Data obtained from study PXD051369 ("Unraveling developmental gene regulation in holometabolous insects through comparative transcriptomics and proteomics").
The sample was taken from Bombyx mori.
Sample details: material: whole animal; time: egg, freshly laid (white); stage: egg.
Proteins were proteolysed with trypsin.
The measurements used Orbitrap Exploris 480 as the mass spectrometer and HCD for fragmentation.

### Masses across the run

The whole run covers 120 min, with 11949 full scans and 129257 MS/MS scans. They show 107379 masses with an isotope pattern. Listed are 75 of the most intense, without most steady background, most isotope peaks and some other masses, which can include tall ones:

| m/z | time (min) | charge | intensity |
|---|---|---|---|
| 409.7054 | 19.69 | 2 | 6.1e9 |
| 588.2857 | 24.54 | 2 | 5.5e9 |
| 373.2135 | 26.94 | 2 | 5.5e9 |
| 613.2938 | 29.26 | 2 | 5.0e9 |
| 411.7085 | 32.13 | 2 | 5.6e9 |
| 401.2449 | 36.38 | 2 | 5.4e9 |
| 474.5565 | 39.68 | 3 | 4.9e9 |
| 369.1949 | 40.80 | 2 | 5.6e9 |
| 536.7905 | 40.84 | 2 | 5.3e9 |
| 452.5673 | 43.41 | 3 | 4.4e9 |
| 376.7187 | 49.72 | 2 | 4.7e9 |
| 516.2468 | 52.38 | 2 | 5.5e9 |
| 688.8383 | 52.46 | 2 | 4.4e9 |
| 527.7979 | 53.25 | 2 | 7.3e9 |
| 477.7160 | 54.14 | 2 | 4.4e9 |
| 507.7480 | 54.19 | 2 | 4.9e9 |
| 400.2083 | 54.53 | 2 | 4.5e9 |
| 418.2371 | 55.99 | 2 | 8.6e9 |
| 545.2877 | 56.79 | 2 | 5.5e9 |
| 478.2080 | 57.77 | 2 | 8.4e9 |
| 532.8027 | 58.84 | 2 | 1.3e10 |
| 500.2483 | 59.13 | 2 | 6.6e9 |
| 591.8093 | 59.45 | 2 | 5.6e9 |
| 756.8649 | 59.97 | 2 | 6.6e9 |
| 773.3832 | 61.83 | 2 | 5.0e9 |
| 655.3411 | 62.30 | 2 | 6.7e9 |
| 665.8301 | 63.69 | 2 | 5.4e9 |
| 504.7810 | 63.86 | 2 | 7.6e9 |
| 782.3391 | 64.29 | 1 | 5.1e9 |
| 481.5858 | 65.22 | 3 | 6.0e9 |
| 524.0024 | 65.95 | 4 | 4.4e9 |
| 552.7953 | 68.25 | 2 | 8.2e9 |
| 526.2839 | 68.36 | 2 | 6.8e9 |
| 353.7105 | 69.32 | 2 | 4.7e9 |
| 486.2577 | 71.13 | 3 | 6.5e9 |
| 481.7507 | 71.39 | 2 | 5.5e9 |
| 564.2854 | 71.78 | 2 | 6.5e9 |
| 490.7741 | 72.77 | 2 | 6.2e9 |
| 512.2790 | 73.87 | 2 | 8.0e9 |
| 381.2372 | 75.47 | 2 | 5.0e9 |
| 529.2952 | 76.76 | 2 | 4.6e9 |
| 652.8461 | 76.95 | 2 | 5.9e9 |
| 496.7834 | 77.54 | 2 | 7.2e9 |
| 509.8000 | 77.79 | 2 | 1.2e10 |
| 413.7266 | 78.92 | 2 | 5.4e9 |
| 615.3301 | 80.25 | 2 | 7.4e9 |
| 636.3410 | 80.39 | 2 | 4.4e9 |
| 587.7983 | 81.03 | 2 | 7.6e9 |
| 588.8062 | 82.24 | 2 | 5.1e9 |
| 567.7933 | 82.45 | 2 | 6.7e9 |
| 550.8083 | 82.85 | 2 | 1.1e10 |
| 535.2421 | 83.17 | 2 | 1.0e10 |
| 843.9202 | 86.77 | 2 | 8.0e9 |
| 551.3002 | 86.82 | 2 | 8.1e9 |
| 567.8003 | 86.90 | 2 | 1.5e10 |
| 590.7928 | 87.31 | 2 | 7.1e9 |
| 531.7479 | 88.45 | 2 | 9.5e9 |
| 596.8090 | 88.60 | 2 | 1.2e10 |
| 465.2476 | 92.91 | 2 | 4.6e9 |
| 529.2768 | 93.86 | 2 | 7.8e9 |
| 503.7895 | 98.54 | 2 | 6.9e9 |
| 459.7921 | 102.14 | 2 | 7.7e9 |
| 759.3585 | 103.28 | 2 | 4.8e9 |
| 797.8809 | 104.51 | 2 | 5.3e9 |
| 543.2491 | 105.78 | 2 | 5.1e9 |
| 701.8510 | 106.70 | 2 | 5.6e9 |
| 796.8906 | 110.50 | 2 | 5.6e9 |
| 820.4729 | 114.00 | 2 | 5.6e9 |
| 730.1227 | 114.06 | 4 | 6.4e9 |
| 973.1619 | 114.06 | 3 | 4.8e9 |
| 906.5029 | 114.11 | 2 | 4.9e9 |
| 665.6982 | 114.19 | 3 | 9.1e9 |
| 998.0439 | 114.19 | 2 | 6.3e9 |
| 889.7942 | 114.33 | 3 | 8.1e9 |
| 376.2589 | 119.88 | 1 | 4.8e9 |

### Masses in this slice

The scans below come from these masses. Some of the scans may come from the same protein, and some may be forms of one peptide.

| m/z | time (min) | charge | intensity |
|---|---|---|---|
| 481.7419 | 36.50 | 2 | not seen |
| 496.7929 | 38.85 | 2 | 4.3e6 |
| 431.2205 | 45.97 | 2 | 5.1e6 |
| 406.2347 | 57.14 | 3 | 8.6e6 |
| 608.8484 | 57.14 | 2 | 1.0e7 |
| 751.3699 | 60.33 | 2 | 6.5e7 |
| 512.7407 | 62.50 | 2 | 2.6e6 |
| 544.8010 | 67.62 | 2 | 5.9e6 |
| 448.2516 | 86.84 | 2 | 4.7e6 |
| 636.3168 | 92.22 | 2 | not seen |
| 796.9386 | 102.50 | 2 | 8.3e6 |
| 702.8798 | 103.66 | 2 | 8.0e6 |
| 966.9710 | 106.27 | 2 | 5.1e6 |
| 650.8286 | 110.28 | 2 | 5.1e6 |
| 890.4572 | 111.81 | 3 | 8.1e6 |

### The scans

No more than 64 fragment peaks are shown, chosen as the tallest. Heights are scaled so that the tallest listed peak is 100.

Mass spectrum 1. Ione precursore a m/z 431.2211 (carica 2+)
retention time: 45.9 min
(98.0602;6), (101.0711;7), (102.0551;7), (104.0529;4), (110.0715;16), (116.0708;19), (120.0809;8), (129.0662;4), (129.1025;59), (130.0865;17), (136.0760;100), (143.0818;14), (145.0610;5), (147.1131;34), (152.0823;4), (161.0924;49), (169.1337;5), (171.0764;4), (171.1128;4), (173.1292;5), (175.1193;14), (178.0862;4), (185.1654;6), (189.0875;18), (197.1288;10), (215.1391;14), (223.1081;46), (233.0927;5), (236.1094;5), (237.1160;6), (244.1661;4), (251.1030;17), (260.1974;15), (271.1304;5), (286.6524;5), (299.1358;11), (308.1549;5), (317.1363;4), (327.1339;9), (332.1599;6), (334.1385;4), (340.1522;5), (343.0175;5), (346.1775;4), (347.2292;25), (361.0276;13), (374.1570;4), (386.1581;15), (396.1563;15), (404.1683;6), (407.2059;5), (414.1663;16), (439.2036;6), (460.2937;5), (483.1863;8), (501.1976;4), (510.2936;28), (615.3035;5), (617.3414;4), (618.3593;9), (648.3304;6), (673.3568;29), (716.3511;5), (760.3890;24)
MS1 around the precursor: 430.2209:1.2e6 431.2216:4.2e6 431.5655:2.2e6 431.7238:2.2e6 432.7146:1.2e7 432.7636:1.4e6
Ions assigned: {"y1": 147.1131, "y2": 260.1974, "y3": 347.2292, "y4": 510.2936, "y5": 673.3568, "y6": 760.3890, "b2": 189.0875, "y1-18": 129.1025, "y1-17": 130.0865, "b2-18": 171.0764, "b3-18": 334.1385, "a2": 161.0924, "SY-28 internal": 223.1081, "SY-18 internal": 233.0927, "SY internal": 251.1030, "YY internal": 327.1339, "SYY-18 internal": 396.1563, "SYY internal": 414.1663, "SYYS internal": 501.1976, "Y immonium": 136.0760}
Best hit: TSYYSIK 0.99
Protein: Farnesyl pyrophosphate synthase (FPPS3_Bm, A5A7A6)

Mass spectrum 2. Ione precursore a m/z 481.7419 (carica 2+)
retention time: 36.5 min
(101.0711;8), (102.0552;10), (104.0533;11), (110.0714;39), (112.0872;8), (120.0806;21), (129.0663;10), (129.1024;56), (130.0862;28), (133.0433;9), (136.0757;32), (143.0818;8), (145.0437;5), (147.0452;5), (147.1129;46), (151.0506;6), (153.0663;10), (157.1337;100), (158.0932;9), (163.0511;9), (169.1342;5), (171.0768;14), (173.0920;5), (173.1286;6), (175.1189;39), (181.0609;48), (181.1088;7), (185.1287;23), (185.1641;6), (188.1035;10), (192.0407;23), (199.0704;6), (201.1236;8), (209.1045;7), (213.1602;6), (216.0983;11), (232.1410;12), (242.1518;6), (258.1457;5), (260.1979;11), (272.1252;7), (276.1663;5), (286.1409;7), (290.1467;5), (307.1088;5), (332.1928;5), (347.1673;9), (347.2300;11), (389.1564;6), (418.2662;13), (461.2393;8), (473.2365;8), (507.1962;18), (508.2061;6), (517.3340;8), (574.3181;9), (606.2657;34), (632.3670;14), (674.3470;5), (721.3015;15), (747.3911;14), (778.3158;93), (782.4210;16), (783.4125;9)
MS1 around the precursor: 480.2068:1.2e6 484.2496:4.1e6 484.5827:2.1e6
Ions assigned: {"y1": 147.1129, "y2": 260.1979, "y3": 347.2300, "y4": 418.2662, "y5": 517.3340, "y6": 632.3670, "y7": 747.3911, "b2": 216.0983, "y1-18": 129.1024, "y1-17": 130.0862, "y4-17^2": 201.1236, "b2-17": 199.0704, "a2": 188.1035, "p-17^2": 473.2365}
Best hit: NTDDVASIK 0.99
Protein: Farnesyl pyrophosphate synthase (FPPS3_Bm, A5A7A6)

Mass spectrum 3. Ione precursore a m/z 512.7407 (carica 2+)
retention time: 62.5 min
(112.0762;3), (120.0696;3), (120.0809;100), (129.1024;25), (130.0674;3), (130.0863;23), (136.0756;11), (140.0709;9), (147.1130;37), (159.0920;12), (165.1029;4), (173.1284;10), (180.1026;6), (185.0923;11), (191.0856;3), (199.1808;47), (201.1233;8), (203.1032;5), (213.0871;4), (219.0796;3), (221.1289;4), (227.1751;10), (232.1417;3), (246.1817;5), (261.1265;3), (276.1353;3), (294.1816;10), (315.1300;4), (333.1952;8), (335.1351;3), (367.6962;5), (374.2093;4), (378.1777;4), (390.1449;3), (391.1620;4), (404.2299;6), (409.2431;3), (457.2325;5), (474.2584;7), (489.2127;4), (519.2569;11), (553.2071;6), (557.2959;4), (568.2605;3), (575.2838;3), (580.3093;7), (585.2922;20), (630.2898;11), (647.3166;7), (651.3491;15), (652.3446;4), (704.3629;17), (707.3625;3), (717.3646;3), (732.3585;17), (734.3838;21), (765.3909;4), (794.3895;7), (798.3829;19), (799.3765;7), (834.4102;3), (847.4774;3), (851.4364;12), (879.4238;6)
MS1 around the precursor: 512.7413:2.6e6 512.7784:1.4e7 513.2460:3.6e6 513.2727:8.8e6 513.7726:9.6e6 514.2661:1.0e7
Ions assigned: {"y1": 147.1130, "y2": 333.1952, "y3": 404.2299, "y4": 519.2569, "y5": 647.3166, "y6": 794.3895, "y1-18": 129.1024, "y1-17": 130.0863, "y5-17": 630.2898, "b2-18": 213.0871, "a2": 203.1032, "QDA internal": 315.1300, "FQD internal": 391.1620, "F immonium": 120.0809, "W immonium": 159.0920}
Best hit: ETFQDAWK 0.95
Protein: Farnesyl pyrophosphate synthase (FPPS3_Bm, A5A7A6)
Further peaks fit a co-eluting peptide: LIM[Oxidation]AGNYVK (2+, m/z 512.78): b2 227.1751, y2 246.1817, b3 374.2093, y3 409.2431, y5 580.3093, y6 651.3491, y7 798.3829

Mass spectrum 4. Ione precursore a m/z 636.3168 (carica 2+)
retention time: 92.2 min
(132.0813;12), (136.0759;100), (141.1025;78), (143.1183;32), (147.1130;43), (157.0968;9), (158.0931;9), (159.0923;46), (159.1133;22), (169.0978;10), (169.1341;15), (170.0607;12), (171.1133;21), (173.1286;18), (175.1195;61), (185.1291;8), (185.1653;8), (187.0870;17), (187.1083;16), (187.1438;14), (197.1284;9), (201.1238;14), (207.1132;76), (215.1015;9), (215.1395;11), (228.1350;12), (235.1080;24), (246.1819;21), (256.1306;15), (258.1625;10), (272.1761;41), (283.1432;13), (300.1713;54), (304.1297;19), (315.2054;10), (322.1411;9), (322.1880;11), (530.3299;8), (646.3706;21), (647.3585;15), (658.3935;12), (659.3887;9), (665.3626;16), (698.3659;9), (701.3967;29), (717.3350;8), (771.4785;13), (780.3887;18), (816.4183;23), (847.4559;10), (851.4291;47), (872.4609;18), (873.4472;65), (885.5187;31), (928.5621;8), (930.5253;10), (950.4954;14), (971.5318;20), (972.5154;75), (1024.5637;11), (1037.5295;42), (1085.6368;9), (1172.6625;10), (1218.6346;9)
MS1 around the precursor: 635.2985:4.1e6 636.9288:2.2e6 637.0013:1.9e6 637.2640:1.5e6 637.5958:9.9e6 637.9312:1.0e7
Ions assigned: {"y1": 175.1195, "y2": 322.1880, "y5": 665.3626, "y6": 780.3887, "y7": 851.4291, "y8": 950.4954, "y9": 1037.5295, "b2": 235.1080, "b3": 322.1411, "y1-17": 158.0931, "y5-18": 647.3585, "b3-18": 304.1297, "a2": 207.1132}
Best hit: SFSVADETLFR 0.99
Protein: Coiled-coil domain-containing protein 22 homolog (A0A8R2C6R3)

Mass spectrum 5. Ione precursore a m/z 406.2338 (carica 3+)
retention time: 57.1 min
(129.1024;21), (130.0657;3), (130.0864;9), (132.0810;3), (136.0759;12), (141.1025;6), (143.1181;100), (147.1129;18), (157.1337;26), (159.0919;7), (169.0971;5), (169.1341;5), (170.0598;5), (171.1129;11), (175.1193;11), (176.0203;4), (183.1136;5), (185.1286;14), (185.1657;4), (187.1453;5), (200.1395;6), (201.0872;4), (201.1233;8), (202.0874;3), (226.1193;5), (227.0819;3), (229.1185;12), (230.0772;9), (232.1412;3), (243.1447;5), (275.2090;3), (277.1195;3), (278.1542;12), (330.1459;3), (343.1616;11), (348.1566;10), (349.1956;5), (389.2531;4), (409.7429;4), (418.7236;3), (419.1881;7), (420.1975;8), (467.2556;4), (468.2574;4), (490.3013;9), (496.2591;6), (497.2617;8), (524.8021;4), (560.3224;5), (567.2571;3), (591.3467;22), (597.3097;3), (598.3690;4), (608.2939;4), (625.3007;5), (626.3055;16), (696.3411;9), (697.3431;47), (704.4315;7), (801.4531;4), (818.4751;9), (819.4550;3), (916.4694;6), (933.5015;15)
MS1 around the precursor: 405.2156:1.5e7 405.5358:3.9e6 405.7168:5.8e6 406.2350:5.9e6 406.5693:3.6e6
Ions assigned: {"y1": 147.1129, "y2": 275.2090, "y3": 389.2531, "y4": 490.3013, "y5": 591.3467, "y6": 704.4315, "y7": 818.4751, "y7^2": 409.7429, "y8": 933.5015, "y8^2": 467.2556, "b2": 171.1129, "y1-18": 129.1024, "y1-17": 130.0864, "y7-17": 801.4531, "y8-17": 916.4694, "a2": 143.1181, "IDN internal": 343.1616}
Best hit: GIIDNLTTNKK 0.99
Protein: Farnesyl pyrophosphate synthase (FPPS3_Bm, A5A7A6)

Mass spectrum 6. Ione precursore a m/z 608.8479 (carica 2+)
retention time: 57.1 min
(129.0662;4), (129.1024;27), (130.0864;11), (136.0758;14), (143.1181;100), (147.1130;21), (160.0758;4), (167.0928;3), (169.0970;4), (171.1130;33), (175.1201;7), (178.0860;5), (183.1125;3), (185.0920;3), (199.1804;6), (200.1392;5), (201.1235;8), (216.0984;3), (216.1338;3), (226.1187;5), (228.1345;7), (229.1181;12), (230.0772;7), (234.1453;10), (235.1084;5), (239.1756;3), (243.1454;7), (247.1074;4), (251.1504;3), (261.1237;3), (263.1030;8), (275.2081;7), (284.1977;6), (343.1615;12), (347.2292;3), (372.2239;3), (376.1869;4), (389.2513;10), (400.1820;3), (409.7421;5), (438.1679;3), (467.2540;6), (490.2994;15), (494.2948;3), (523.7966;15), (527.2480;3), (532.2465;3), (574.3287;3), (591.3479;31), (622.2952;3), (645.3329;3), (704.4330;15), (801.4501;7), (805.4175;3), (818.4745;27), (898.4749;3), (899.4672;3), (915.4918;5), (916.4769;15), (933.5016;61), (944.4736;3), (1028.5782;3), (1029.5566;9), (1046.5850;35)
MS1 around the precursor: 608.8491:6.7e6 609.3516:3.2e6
The same neutral mass as scan 5, at another charge and at about the same time. Recurring here: that scan's y3, y4, y5, y6, y7, y7^2, y8 and y8^2.
Ions assigned: {"y1": 147.1130, "y2": 275.2081, "y3": 389.2513, "y4": 490.2994, "y5": 591.3479, "y6": 704.4330, "y7": 818.4745, "y7^2": 409.7421, "y8": 933.5016, "y8^2": 467.2540, "y9": 1046.5850, "y9^2": 523.7966, "b2": 171.1130, "b3": 284.1977, "y1-18": 129.1024, "y1-17": 130.0864, "y3-17": 372.2239, "y7-17": 801.4501, "y8-18": 915.4918, "y8-17": 916.4769, "y9-18": 1028.5782, "y9-17": 1029.5566, "a2": 143.1181, "NL-28 internal": 200.1392, "ID-28 internal": 201.1235, "TN internal": 216.0984, "NL internal": 228.1345, "ID internal": 229.1181, "DN internal": 230.0772, "NK internal": 243.1454, "IDN internal": 343.1615}
Best hit: GIIDNLTTNKK 0.99
Protein: Farnesyl pyrophosphate synthase (FPPS3_Bm, A5A7A6)

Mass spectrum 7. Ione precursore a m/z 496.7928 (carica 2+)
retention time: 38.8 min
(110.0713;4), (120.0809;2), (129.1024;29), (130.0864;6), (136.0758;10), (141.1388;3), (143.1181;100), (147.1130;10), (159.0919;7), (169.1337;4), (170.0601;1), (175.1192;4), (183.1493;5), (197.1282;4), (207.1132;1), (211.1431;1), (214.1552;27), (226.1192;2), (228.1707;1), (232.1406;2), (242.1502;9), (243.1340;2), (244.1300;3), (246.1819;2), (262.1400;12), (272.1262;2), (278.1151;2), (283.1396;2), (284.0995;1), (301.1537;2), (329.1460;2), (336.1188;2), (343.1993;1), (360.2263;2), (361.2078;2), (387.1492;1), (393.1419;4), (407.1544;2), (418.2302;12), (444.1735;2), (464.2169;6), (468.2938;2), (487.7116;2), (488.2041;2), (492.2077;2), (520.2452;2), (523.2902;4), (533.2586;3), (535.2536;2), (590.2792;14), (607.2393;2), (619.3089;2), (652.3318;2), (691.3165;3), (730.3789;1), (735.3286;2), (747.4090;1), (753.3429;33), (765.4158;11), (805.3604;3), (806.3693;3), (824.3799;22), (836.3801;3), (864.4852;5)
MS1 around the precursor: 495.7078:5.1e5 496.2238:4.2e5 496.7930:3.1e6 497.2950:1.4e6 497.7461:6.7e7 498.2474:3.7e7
Ions assigned: {"y1": 147.1130, "y2": 246.1819, "y3": 360.2263, "y4": 523.2902, "y5": 652.3318, "y6": 765.4158, "y7": 864.4852, "b2": 228.1707, "b6": 747.4090, "y1-18": 129.1024, "y1-17": 130.0864, "y3-17": 343.1993, "b2-17": 211.1431, "b6-17": 730.3789, "Y immonium": 136.0758}
Best hit: KVLEYNVK 0.90
Protein: Farnesyl pyrophosphate synthase (FPPS3_Bm, A5A7A6)

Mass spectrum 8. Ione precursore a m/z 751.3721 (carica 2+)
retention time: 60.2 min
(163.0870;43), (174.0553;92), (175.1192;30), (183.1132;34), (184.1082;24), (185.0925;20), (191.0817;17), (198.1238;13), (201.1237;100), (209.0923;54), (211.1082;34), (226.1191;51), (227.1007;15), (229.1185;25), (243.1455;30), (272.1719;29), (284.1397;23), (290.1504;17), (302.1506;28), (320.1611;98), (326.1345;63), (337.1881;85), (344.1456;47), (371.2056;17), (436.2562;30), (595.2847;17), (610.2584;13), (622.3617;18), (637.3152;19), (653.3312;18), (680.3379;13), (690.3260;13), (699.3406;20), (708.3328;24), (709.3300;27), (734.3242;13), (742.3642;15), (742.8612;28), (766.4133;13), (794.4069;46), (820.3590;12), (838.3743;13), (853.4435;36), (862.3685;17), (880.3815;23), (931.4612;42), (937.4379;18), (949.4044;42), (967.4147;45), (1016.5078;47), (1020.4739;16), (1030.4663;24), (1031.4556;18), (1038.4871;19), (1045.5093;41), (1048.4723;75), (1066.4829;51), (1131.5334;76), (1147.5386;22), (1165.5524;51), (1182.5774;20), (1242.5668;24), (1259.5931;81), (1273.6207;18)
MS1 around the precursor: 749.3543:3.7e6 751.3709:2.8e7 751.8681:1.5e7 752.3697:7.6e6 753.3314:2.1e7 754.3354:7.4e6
Ions assigned: {"y1": 175.1192, "y5": 653.3312, "y6": 766.4133, "y7": 853.4435, "y8": 1016.5078, "y9": 1131.5334, "y10": 1259.5931, "b2": 243.1455, "b3": 371.2056, "y10-17": 1242.5668, "b2-17": 226.1191, "p-18^2": 742.3642, "p-17^2": 742.8612}
Best hit: NKQDYSLFTTER 0.90
Protein: Farnesyl pyrophosphate synthase (FPPS3_Bm, A5A7A6)

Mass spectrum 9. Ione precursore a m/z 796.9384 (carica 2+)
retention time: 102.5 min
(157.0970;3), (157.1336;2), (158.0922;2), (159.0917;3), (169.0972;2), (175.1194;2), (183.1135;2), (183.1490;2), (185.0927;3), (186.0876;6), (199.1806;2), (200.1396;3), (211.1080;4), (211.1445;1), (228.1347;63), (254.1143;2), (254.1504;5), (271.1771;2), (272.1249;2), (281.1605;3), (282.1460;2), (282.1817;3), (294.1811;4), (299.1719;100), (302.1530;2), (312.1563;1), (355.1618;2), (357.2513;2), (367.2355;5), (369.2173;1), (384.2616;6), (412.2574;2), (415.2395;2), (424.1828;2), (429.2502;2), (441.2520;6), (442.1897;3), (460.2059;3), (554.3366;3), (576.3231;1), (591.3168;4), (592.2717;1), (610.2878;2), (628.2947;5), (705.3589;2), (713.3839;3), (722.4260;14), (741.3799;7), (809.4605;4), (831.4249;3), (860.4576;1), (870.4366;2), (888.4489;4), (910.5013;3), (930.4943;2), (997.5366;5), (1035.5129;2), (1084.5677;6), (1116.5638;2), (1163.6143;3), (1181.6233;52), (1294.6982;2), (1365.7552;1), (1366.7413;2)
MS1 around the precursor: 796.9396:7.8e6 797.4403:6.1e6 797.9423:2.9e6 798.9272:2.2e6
Ions assigned: {"y2": 294.1811, "y3": 441.2520, "y4": 554.3366, "y6": 722.4260, "y7": 809.4605, "y8": 910.5013, "y9": 997.5366, "y10": 1084.5677, "y11": 1181.6233, "y11^2": 591.3168, "y12": 1294.6982, "y13": 1365.7552, "b2": 228.1347, "b3": 299.1719, "b4": 412.2574, "y11-18": 1163.6143, "b2-17": 211.1080, "b3-18": 281.1605, "b3-17": 282.1460, "a2": 200.1396, "a3": 271.1771, "a4": 384.2616, "PS-28 internal": 157.0970, "NA-28 internal": 158.0922, "PA internal": 169.0972, "LP-28 internal": 183.1490, "PS internal": 185.0927, "NA internal": 186.0876, "LP internal": 211.1445, "PSS-18 internal": 254.1143, "PSS internal": 272.1249, "ALP internal": 282.1817, "ALPS internal": 369.2173, "PAIF internal": 429.2502, "PSSTS internal": 460.2059, "PAIFF internal": 576.3231}
Best hit: INALPSSTSPAIFFK 0.99
Protein: Farnesyl pyrophosphate synthase (FPPS3_Bm, A5A7A6)

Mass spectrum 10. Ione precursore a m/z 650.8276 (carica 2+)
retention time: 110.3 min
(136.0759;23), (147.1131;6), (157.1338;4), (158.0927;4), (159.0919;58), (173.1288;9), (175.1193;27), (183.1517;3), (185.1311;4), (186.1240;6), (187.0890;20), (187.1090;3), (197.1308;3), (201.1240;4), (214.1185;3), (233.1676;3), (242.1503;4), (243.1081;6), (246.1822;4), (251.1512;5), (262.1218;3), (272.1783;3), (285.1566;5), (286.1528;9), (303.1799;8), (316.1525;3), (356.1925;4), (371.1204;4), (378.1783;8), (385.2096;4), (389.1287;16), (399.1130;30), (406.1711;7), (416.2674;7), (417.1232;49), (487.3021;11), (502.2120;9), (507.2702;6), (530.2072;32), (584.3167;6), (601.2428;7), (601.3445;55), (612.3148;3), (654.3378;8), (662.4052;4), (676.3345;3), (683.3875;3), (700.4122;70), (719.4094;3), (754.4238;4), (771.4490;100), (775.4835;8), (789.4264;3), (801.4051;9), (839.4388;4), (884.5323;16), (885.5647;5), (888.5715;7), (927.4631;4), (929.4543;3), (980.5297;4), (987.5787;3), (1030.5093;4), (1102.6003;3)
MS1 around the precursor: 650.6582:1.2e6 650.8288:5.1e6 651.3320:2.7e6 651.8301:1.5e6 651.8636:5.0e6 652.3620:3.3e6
Ions assigned: {"y1": 175.1193, "y2": 303.1799, "y3": 416.2674, "y4": 487.3021, "y5": 601.3445, "y6": 700.4122, "y7": 771.4490, "y8": 884.5323, "b3": 417.1232, "b4": 530.2072, "b5": 601.2428, "y1-17": 158.0927, "y2-17": 286.1528, "y5-17": 584.3167, "y6-17": 683.3875, "y7-17": 754.4238, "b3-18": 399.1130, "a3": 389.1287, "a4": 502.2120, "VN-28 internal": 186.1240, "VN internal": 214.1185, "LQ internal": 242.1503, "AVN internal": 285.1566, "AVNA internal": 356.1925, "W immonium": 159.0919}
Best hit: C[Pyro-carbamidomethyl]SWLAVNALQR 0.70 or another sequence or form 0.30
Protein: Farnesyl pyrophosphate synthase (FPPS3_Bm, A5A7A6), if the peptide is right

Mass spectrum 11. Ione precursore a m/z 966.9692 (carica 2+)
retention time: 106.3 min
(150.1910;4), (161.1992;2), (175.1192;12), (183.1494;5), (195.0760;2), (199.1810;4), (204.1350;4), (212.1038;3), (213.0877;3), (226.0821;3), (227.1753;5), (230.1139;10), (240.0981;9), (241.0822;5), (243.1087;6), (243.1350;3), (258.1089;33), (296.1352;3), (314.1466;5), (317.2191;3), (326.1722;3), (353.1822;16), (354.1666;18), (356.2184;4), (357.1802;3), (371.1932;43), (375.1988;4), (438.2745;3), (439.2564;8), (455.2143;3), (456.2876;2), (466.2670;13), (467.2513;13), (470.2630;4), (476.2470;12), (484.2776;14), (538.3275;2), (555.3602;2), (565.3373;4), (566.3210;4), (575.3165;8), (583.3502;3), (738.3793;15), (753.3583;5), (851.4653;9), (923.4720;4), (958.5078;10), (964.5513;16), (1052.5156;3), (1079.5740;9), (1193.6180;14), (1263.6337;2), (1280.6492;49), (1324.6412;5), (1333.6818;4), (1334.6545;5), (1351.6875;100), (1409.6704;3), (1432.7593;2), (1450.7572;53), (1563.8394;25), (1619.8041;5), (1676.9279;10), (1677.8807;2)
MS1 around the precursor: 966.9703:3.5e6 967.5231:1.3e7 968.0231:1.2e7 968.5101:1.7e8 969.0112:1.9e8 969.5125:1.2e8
Ions assigned: {"y2": 204.1350, "y3": 317.2191, "y6": 753.3583, "y8": 923.4720, "y9": 1052.5156, "y12": 1409.6704, "y14": 1619.8041, "b2": 243.1087, "b3": 314.1466, "y5-18": 575.3165, "b2-17": 226.0821, "b3-18": 296.1352}
Best hit: QNAPIEDIEGIC[Carbamidomethyl]FEIGK 0.90
Protein: Farnesyl pyrophosphate synthase (FPPS3_Bm, A5A7A6)
Further peaks fit a co-eluting peptide: QELLVASNDLLYVTAER (2+, m/z 967.52): y1 175.1192, b2 258.1089, b3 371.1932, y3 375.1988, y4 476.2470, b4 484.2776, b5 583.3502, y6 738.3793, y7 851.4653, y8 964.5513, y9 1079.5740, y10 1193.6180, y11 1280.6492, y12 1351.6875, y13 1450.7572, y14 1563.8394, y15 1676.9279

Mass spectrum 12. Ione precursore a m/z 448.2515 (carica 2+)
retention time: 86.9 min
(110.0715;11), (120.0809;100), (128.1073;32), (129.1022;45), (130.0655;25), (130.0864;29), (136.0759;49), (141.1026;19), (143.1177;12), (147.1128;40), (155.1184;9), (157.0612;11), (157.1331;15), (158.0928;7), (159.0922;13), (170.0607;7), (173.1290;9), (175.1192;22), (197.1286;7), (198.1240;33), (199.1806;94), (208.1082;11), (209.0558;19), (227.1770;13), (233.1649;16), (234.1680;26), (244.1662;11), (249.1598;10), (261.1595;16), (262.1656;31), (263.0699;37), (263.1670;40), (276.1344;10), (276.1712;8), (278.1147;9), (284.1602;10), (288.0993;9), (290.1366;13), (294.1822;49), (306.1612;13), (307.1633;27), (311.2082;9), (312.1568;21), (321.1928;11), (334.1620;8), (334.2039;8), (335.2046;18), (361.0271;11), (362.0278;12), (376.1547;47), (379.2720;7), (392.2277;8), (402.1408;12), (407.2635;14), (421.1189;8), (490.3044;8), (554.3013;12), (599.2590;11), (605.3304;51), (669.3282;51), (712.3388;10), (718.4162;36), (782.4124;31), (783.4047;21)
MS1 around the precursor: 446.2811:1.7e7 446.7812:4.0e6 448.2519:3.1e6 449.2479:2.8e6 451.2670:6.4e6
Ions assigned: {"y1": 147.1128, "y2": 294.1822, "y3": 407.2635, "y4": 554.3013, "y5": 669.3282, "y6": 782.4124, "b2": 227.1770, "y1-18": 129.1022, "y1-17": 130.0864, "y2-18": 276.1712, "y4-64": 490.3044, "y5-64": 605.3304, "y6-64": 718.4162, "a2": 199.1806, "LDM[Oxidation] internal": 376.1547, "F immonium": 120.0809}
Best hit: LLDM[Oxidation]IFK 0.99
Protein: Farnesyl pyrophosphate synthase (FPPS3_Bm, A5A7A6)

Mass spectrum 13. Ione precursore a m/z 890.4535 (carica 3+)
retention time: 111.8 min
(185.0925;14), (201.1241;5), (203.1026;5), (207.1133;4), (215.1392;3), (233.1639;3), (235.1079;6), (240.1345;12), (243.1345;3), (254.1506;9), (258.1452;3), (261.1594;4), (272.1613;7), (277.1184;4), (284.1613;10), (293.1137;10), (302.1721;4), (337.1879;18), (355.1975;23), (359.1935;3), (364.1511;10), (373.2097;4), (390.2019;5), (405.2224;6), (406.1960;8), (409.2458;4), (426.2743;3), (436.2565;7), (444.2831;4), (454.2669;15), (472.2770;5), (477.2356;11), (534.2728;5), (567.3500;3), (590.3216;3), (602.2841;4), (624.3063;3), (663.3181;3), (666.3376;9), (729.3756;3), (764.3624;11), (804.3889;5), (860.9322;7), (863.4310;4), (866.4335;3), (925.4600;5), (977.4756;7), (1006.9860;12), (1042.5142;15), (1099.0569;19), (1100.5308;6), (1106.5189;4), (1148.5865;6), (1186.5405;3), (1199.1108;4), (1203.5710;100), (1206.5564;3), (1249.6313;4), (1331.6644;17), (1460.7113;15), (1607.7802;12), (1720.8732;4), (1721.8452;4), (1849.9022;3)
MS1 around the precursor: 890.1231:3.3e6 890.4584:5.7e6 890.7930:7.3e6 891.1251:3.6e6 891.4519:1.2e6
Ions assigned: {"y4": 534.2728, "y5": 663.3181, "y6": 764.3624, "y7": 863.4310, "y8": 977.4756, "y9": 1106.5189, "y10": 1203.5710, "y10^2": 602.2841, "y11": 1331.6644, "y11^2": 666.3376, "y12": 1460.7113, "y13": 1607.7802, "y13^2": 804.3889, "y14": 1720.8732, "y14^2": 860.9322, "y15": 1849.9022, "y15^2": 925.4600, "y16^2": 1006.9860, "y17^2": 1042.5142, "y18^2": 1099.0569, "y19^2": 1148.5865, "y20^2": 1199.1108, "y21^2": 1249.6313, "b3": 272.1613, "b4": 373.2097, "b5": 472.2770, "y10-17": 1186.5405, "b3-18": 254.1506, "b4-18": 355.1975, "b5-18": 454.2669, "b6-18": 567.3500, "a5": 444.2831, "TT-18 internal": 185.0925, "TV internal": 201.1241, "TT internal": 203.1026, "AY-28 internal": 207.1133, "IT internal": 215.1392, "LF-28 internal": 233.1639, "AY internal": 235.1079, "EK-18 internal": 240.1345, "EL internal": 243.1345, "EK internal": 258.1452, "LF internal": 261.1594, "FE internal": 277.1184, "TTV-18 internal": 284.1613, "YE internal": 293.1137, "TTV internal": 302.1721, "AYE internal": 364.1511, "ELF internal": 390.2019, "YEL internal": 406.1960, "LAYE internal": 477.2356}
Best hit: GITTVLAYELFEKPENVTEEMVR via the M+1 peak 0.99
Protein: Farnesyl pyrophosphate synthase (FPPS3_Bm, A5A7A6)

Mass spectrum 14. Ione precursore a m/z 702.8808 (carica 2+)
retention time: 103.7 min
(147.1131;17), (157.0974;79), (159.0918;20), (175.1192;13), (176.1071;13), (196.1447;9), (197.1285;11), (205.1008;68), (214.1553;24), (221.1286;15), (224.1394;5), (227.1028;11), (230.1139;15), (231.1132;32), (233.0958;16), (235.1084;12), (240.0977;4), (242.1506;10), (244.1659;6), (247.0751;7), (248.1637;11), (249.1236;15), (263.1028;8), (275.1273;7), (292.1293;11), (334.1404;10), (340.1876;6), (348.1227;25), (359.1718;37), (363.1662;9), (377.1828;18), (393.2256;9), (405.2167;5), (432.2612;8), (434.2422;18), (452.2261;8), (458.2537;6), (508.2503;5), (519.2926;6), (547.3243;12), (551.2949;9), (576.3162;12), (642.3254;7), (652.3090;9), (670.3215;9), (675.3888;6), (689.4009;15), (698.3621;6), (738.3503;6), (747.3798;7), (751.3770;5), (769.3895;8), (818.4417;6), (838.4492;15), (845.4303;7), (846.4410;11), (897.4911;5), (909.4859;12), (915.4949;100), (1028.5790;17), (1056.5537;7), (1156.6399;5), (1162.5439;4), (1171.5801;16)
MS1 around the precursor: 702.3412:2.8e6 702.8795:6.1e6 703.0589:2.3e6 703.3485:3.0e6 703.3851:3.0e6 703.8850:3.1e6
Ions assigned: {"y1": 147.1131, "y3": 432.2612, "y4": 519.2926, "y5": 576.3162, "y6": 689.4009, "y7": 818.4417, "y8": 915.4949, "y8^2": 458.2537, "y9": 1028.5790, "y10": 1156.6399, "b2": 249.1236, "b3": 377.1828, "y8-18": 897.4911, "b2-18": 231.1132, "b3-18": 359.1718, "a2": 221.1286, "LPE internal": 340.1876, "PELGSW internal": 670.3215, "W immonium": 159.0918}
Best hit: FTQLPELGSWVK 0.99
Protein: Farnesyl pyrophosphate synthase (FPPS3_Bm, A5A7A6)

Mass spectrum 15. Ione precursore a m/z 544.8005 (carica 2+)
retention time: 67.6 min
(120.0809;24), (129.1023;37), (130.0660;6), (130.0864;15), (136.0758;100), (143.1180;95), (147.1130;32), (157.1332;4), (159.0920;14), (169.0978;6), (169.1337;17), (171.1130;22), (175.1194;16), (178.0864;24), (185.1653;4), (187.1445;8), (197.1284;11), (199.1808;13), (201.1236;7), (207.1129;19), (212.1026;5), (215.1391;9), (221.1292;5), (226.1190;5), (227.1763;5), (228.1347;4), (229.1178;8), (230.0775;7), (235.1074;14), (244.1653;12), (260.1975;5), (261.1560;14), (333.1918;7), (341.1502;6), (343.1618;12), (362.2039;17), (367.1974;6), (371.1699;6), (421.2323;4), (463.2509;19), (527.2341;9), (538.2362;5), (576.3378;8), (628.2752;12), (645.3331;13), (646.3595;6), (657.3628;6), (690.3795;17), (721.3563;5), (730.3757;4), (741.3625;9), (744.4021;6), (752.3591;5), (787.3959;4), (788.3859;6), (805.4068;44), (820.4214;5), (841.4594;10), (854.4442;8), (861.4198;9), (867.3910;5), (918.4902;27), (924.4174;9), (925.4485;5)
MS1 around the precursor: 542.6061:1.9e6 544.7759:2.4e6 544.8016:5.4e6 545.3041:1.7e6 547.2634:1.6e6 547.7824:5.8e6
Compared with scan 5, this peptide measures about 128.09 Da lighter. Shared peaks include that scan's b2 and y1. Shifted by that mass: that scan's y3 to 261.1560 (y2 here), y4 to 362.2039 (y3 here), y5 to 463.2509 (y4 here), y6 to 576.3378 (y5 here), y7 to 690.3795 (y6 here).
Ions assigned: {"y1": 147.1130, "y2": 261.1560, "y3": 362.2039, "y4": 463.2509, "y5": 576.3378, "y6": 690.3795, "y7": 805.4068, "y8": 918.4902, "b2": 171.1130, "y1-18": 129.1023, "y1-17": 130.0864, "y7-18": 787.3959, "y7-17": 788.3859, "a2": 143.1180, "IDN internal": 343.1618}
Best hit: GIIDNLTTNK 0.99
Protein: Farnesyl pyrophosphate synthase (FPPS3_Bm, A5A7A6)
Further peaks fit a co-eluting peptide: YALITC[Carbamidomethyl]YGK (2+, m/z 544.78): b2 235.1074, y3 367.1974, y5 628.2752, y6 741.3625, y7 854.4442

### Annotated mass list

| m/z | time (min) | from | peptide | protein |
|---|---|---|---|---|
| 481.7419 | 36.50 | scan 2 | NTDDVASIK | Farnesyl pyrophosphate synthase (A5A7A6) |
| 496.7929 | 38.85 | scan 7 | KVLEYNVK | Farnesyl pyrophosphate synthase (A5A7A6) |
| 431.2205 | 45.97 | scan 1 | TSYYSIK | Farnesyl pyrophosphate synthase (A5A7A6) |
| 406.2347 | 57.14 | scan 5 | GIIDNLTTNKK | Farnesyl pyrophosphate synthase (A5A7A6) |
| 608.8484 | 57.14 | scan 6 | GIIDNLTTNKK | Farnesyl pyrophosphate synthase (A5A7A6) |
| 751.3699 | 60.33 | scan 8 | NKQDYSLFTTER | Farnesyl pyrophosphate synthase (A5A7A6) |
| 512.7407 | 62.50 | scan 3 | ETFQDAWK | Farnesyl pyrophosphate synthase (A5A7A6) |
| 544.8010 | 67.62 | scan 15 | GIIDNLTTNK | Farnesyl pyrophosphate synthase (A5A7A6) |
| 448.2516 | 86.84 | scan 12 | LLDM[Oxidation]IFK | Farnesyl pyrophosphate synthase (A5A7A6) |
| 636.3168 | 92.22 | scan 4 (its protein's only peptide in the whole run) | SFSVADETLFR | Coiled-coil domain-containing protein 22 homolog (A0A8R2C6R3) (rests on one peptide) |
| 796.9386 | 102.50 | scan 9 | INALPSSTSPAIFFK | Farnesyl pyrophosphate synthase (A5A7A6) |
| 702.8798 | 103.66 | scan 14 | FTQLPELGSWVK | Farnesyl pyrophosphate synthase (A5A7A6) |
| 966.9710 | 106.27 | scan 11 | QNAPIEDIEGIC[Carbamidomethyl]FEIGK | Farnesyl pyrophosphate synthase (A5A7A6) |
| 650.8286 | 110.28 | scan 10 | C[Pyro-carbamidomethyl]SWLAVNALQR (uncertain) | Farnesyl pyrophosphate synthase (A5A7A6), if the peptide is right |
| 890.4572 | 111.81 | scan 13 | GITTVLAYELFEKPENVTEEMVR via the M+1 peak | Farnesyl pyrophosphate synthase (A5A7A6) |

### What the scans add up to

- Scans 1, 2, 3, 5, 6, 7, 8, 9, 11, 12, 13, 14 and 15: 12 peptides of Farnesyl pyrophosphate synthase (FPPS3_Bm, A5A7A6). These scans cover residues 48-86, 93-115, 213-224, 233-239, 253-269, 326-334 and 361-382 of its 385 residues. Scan 10 may belong here too.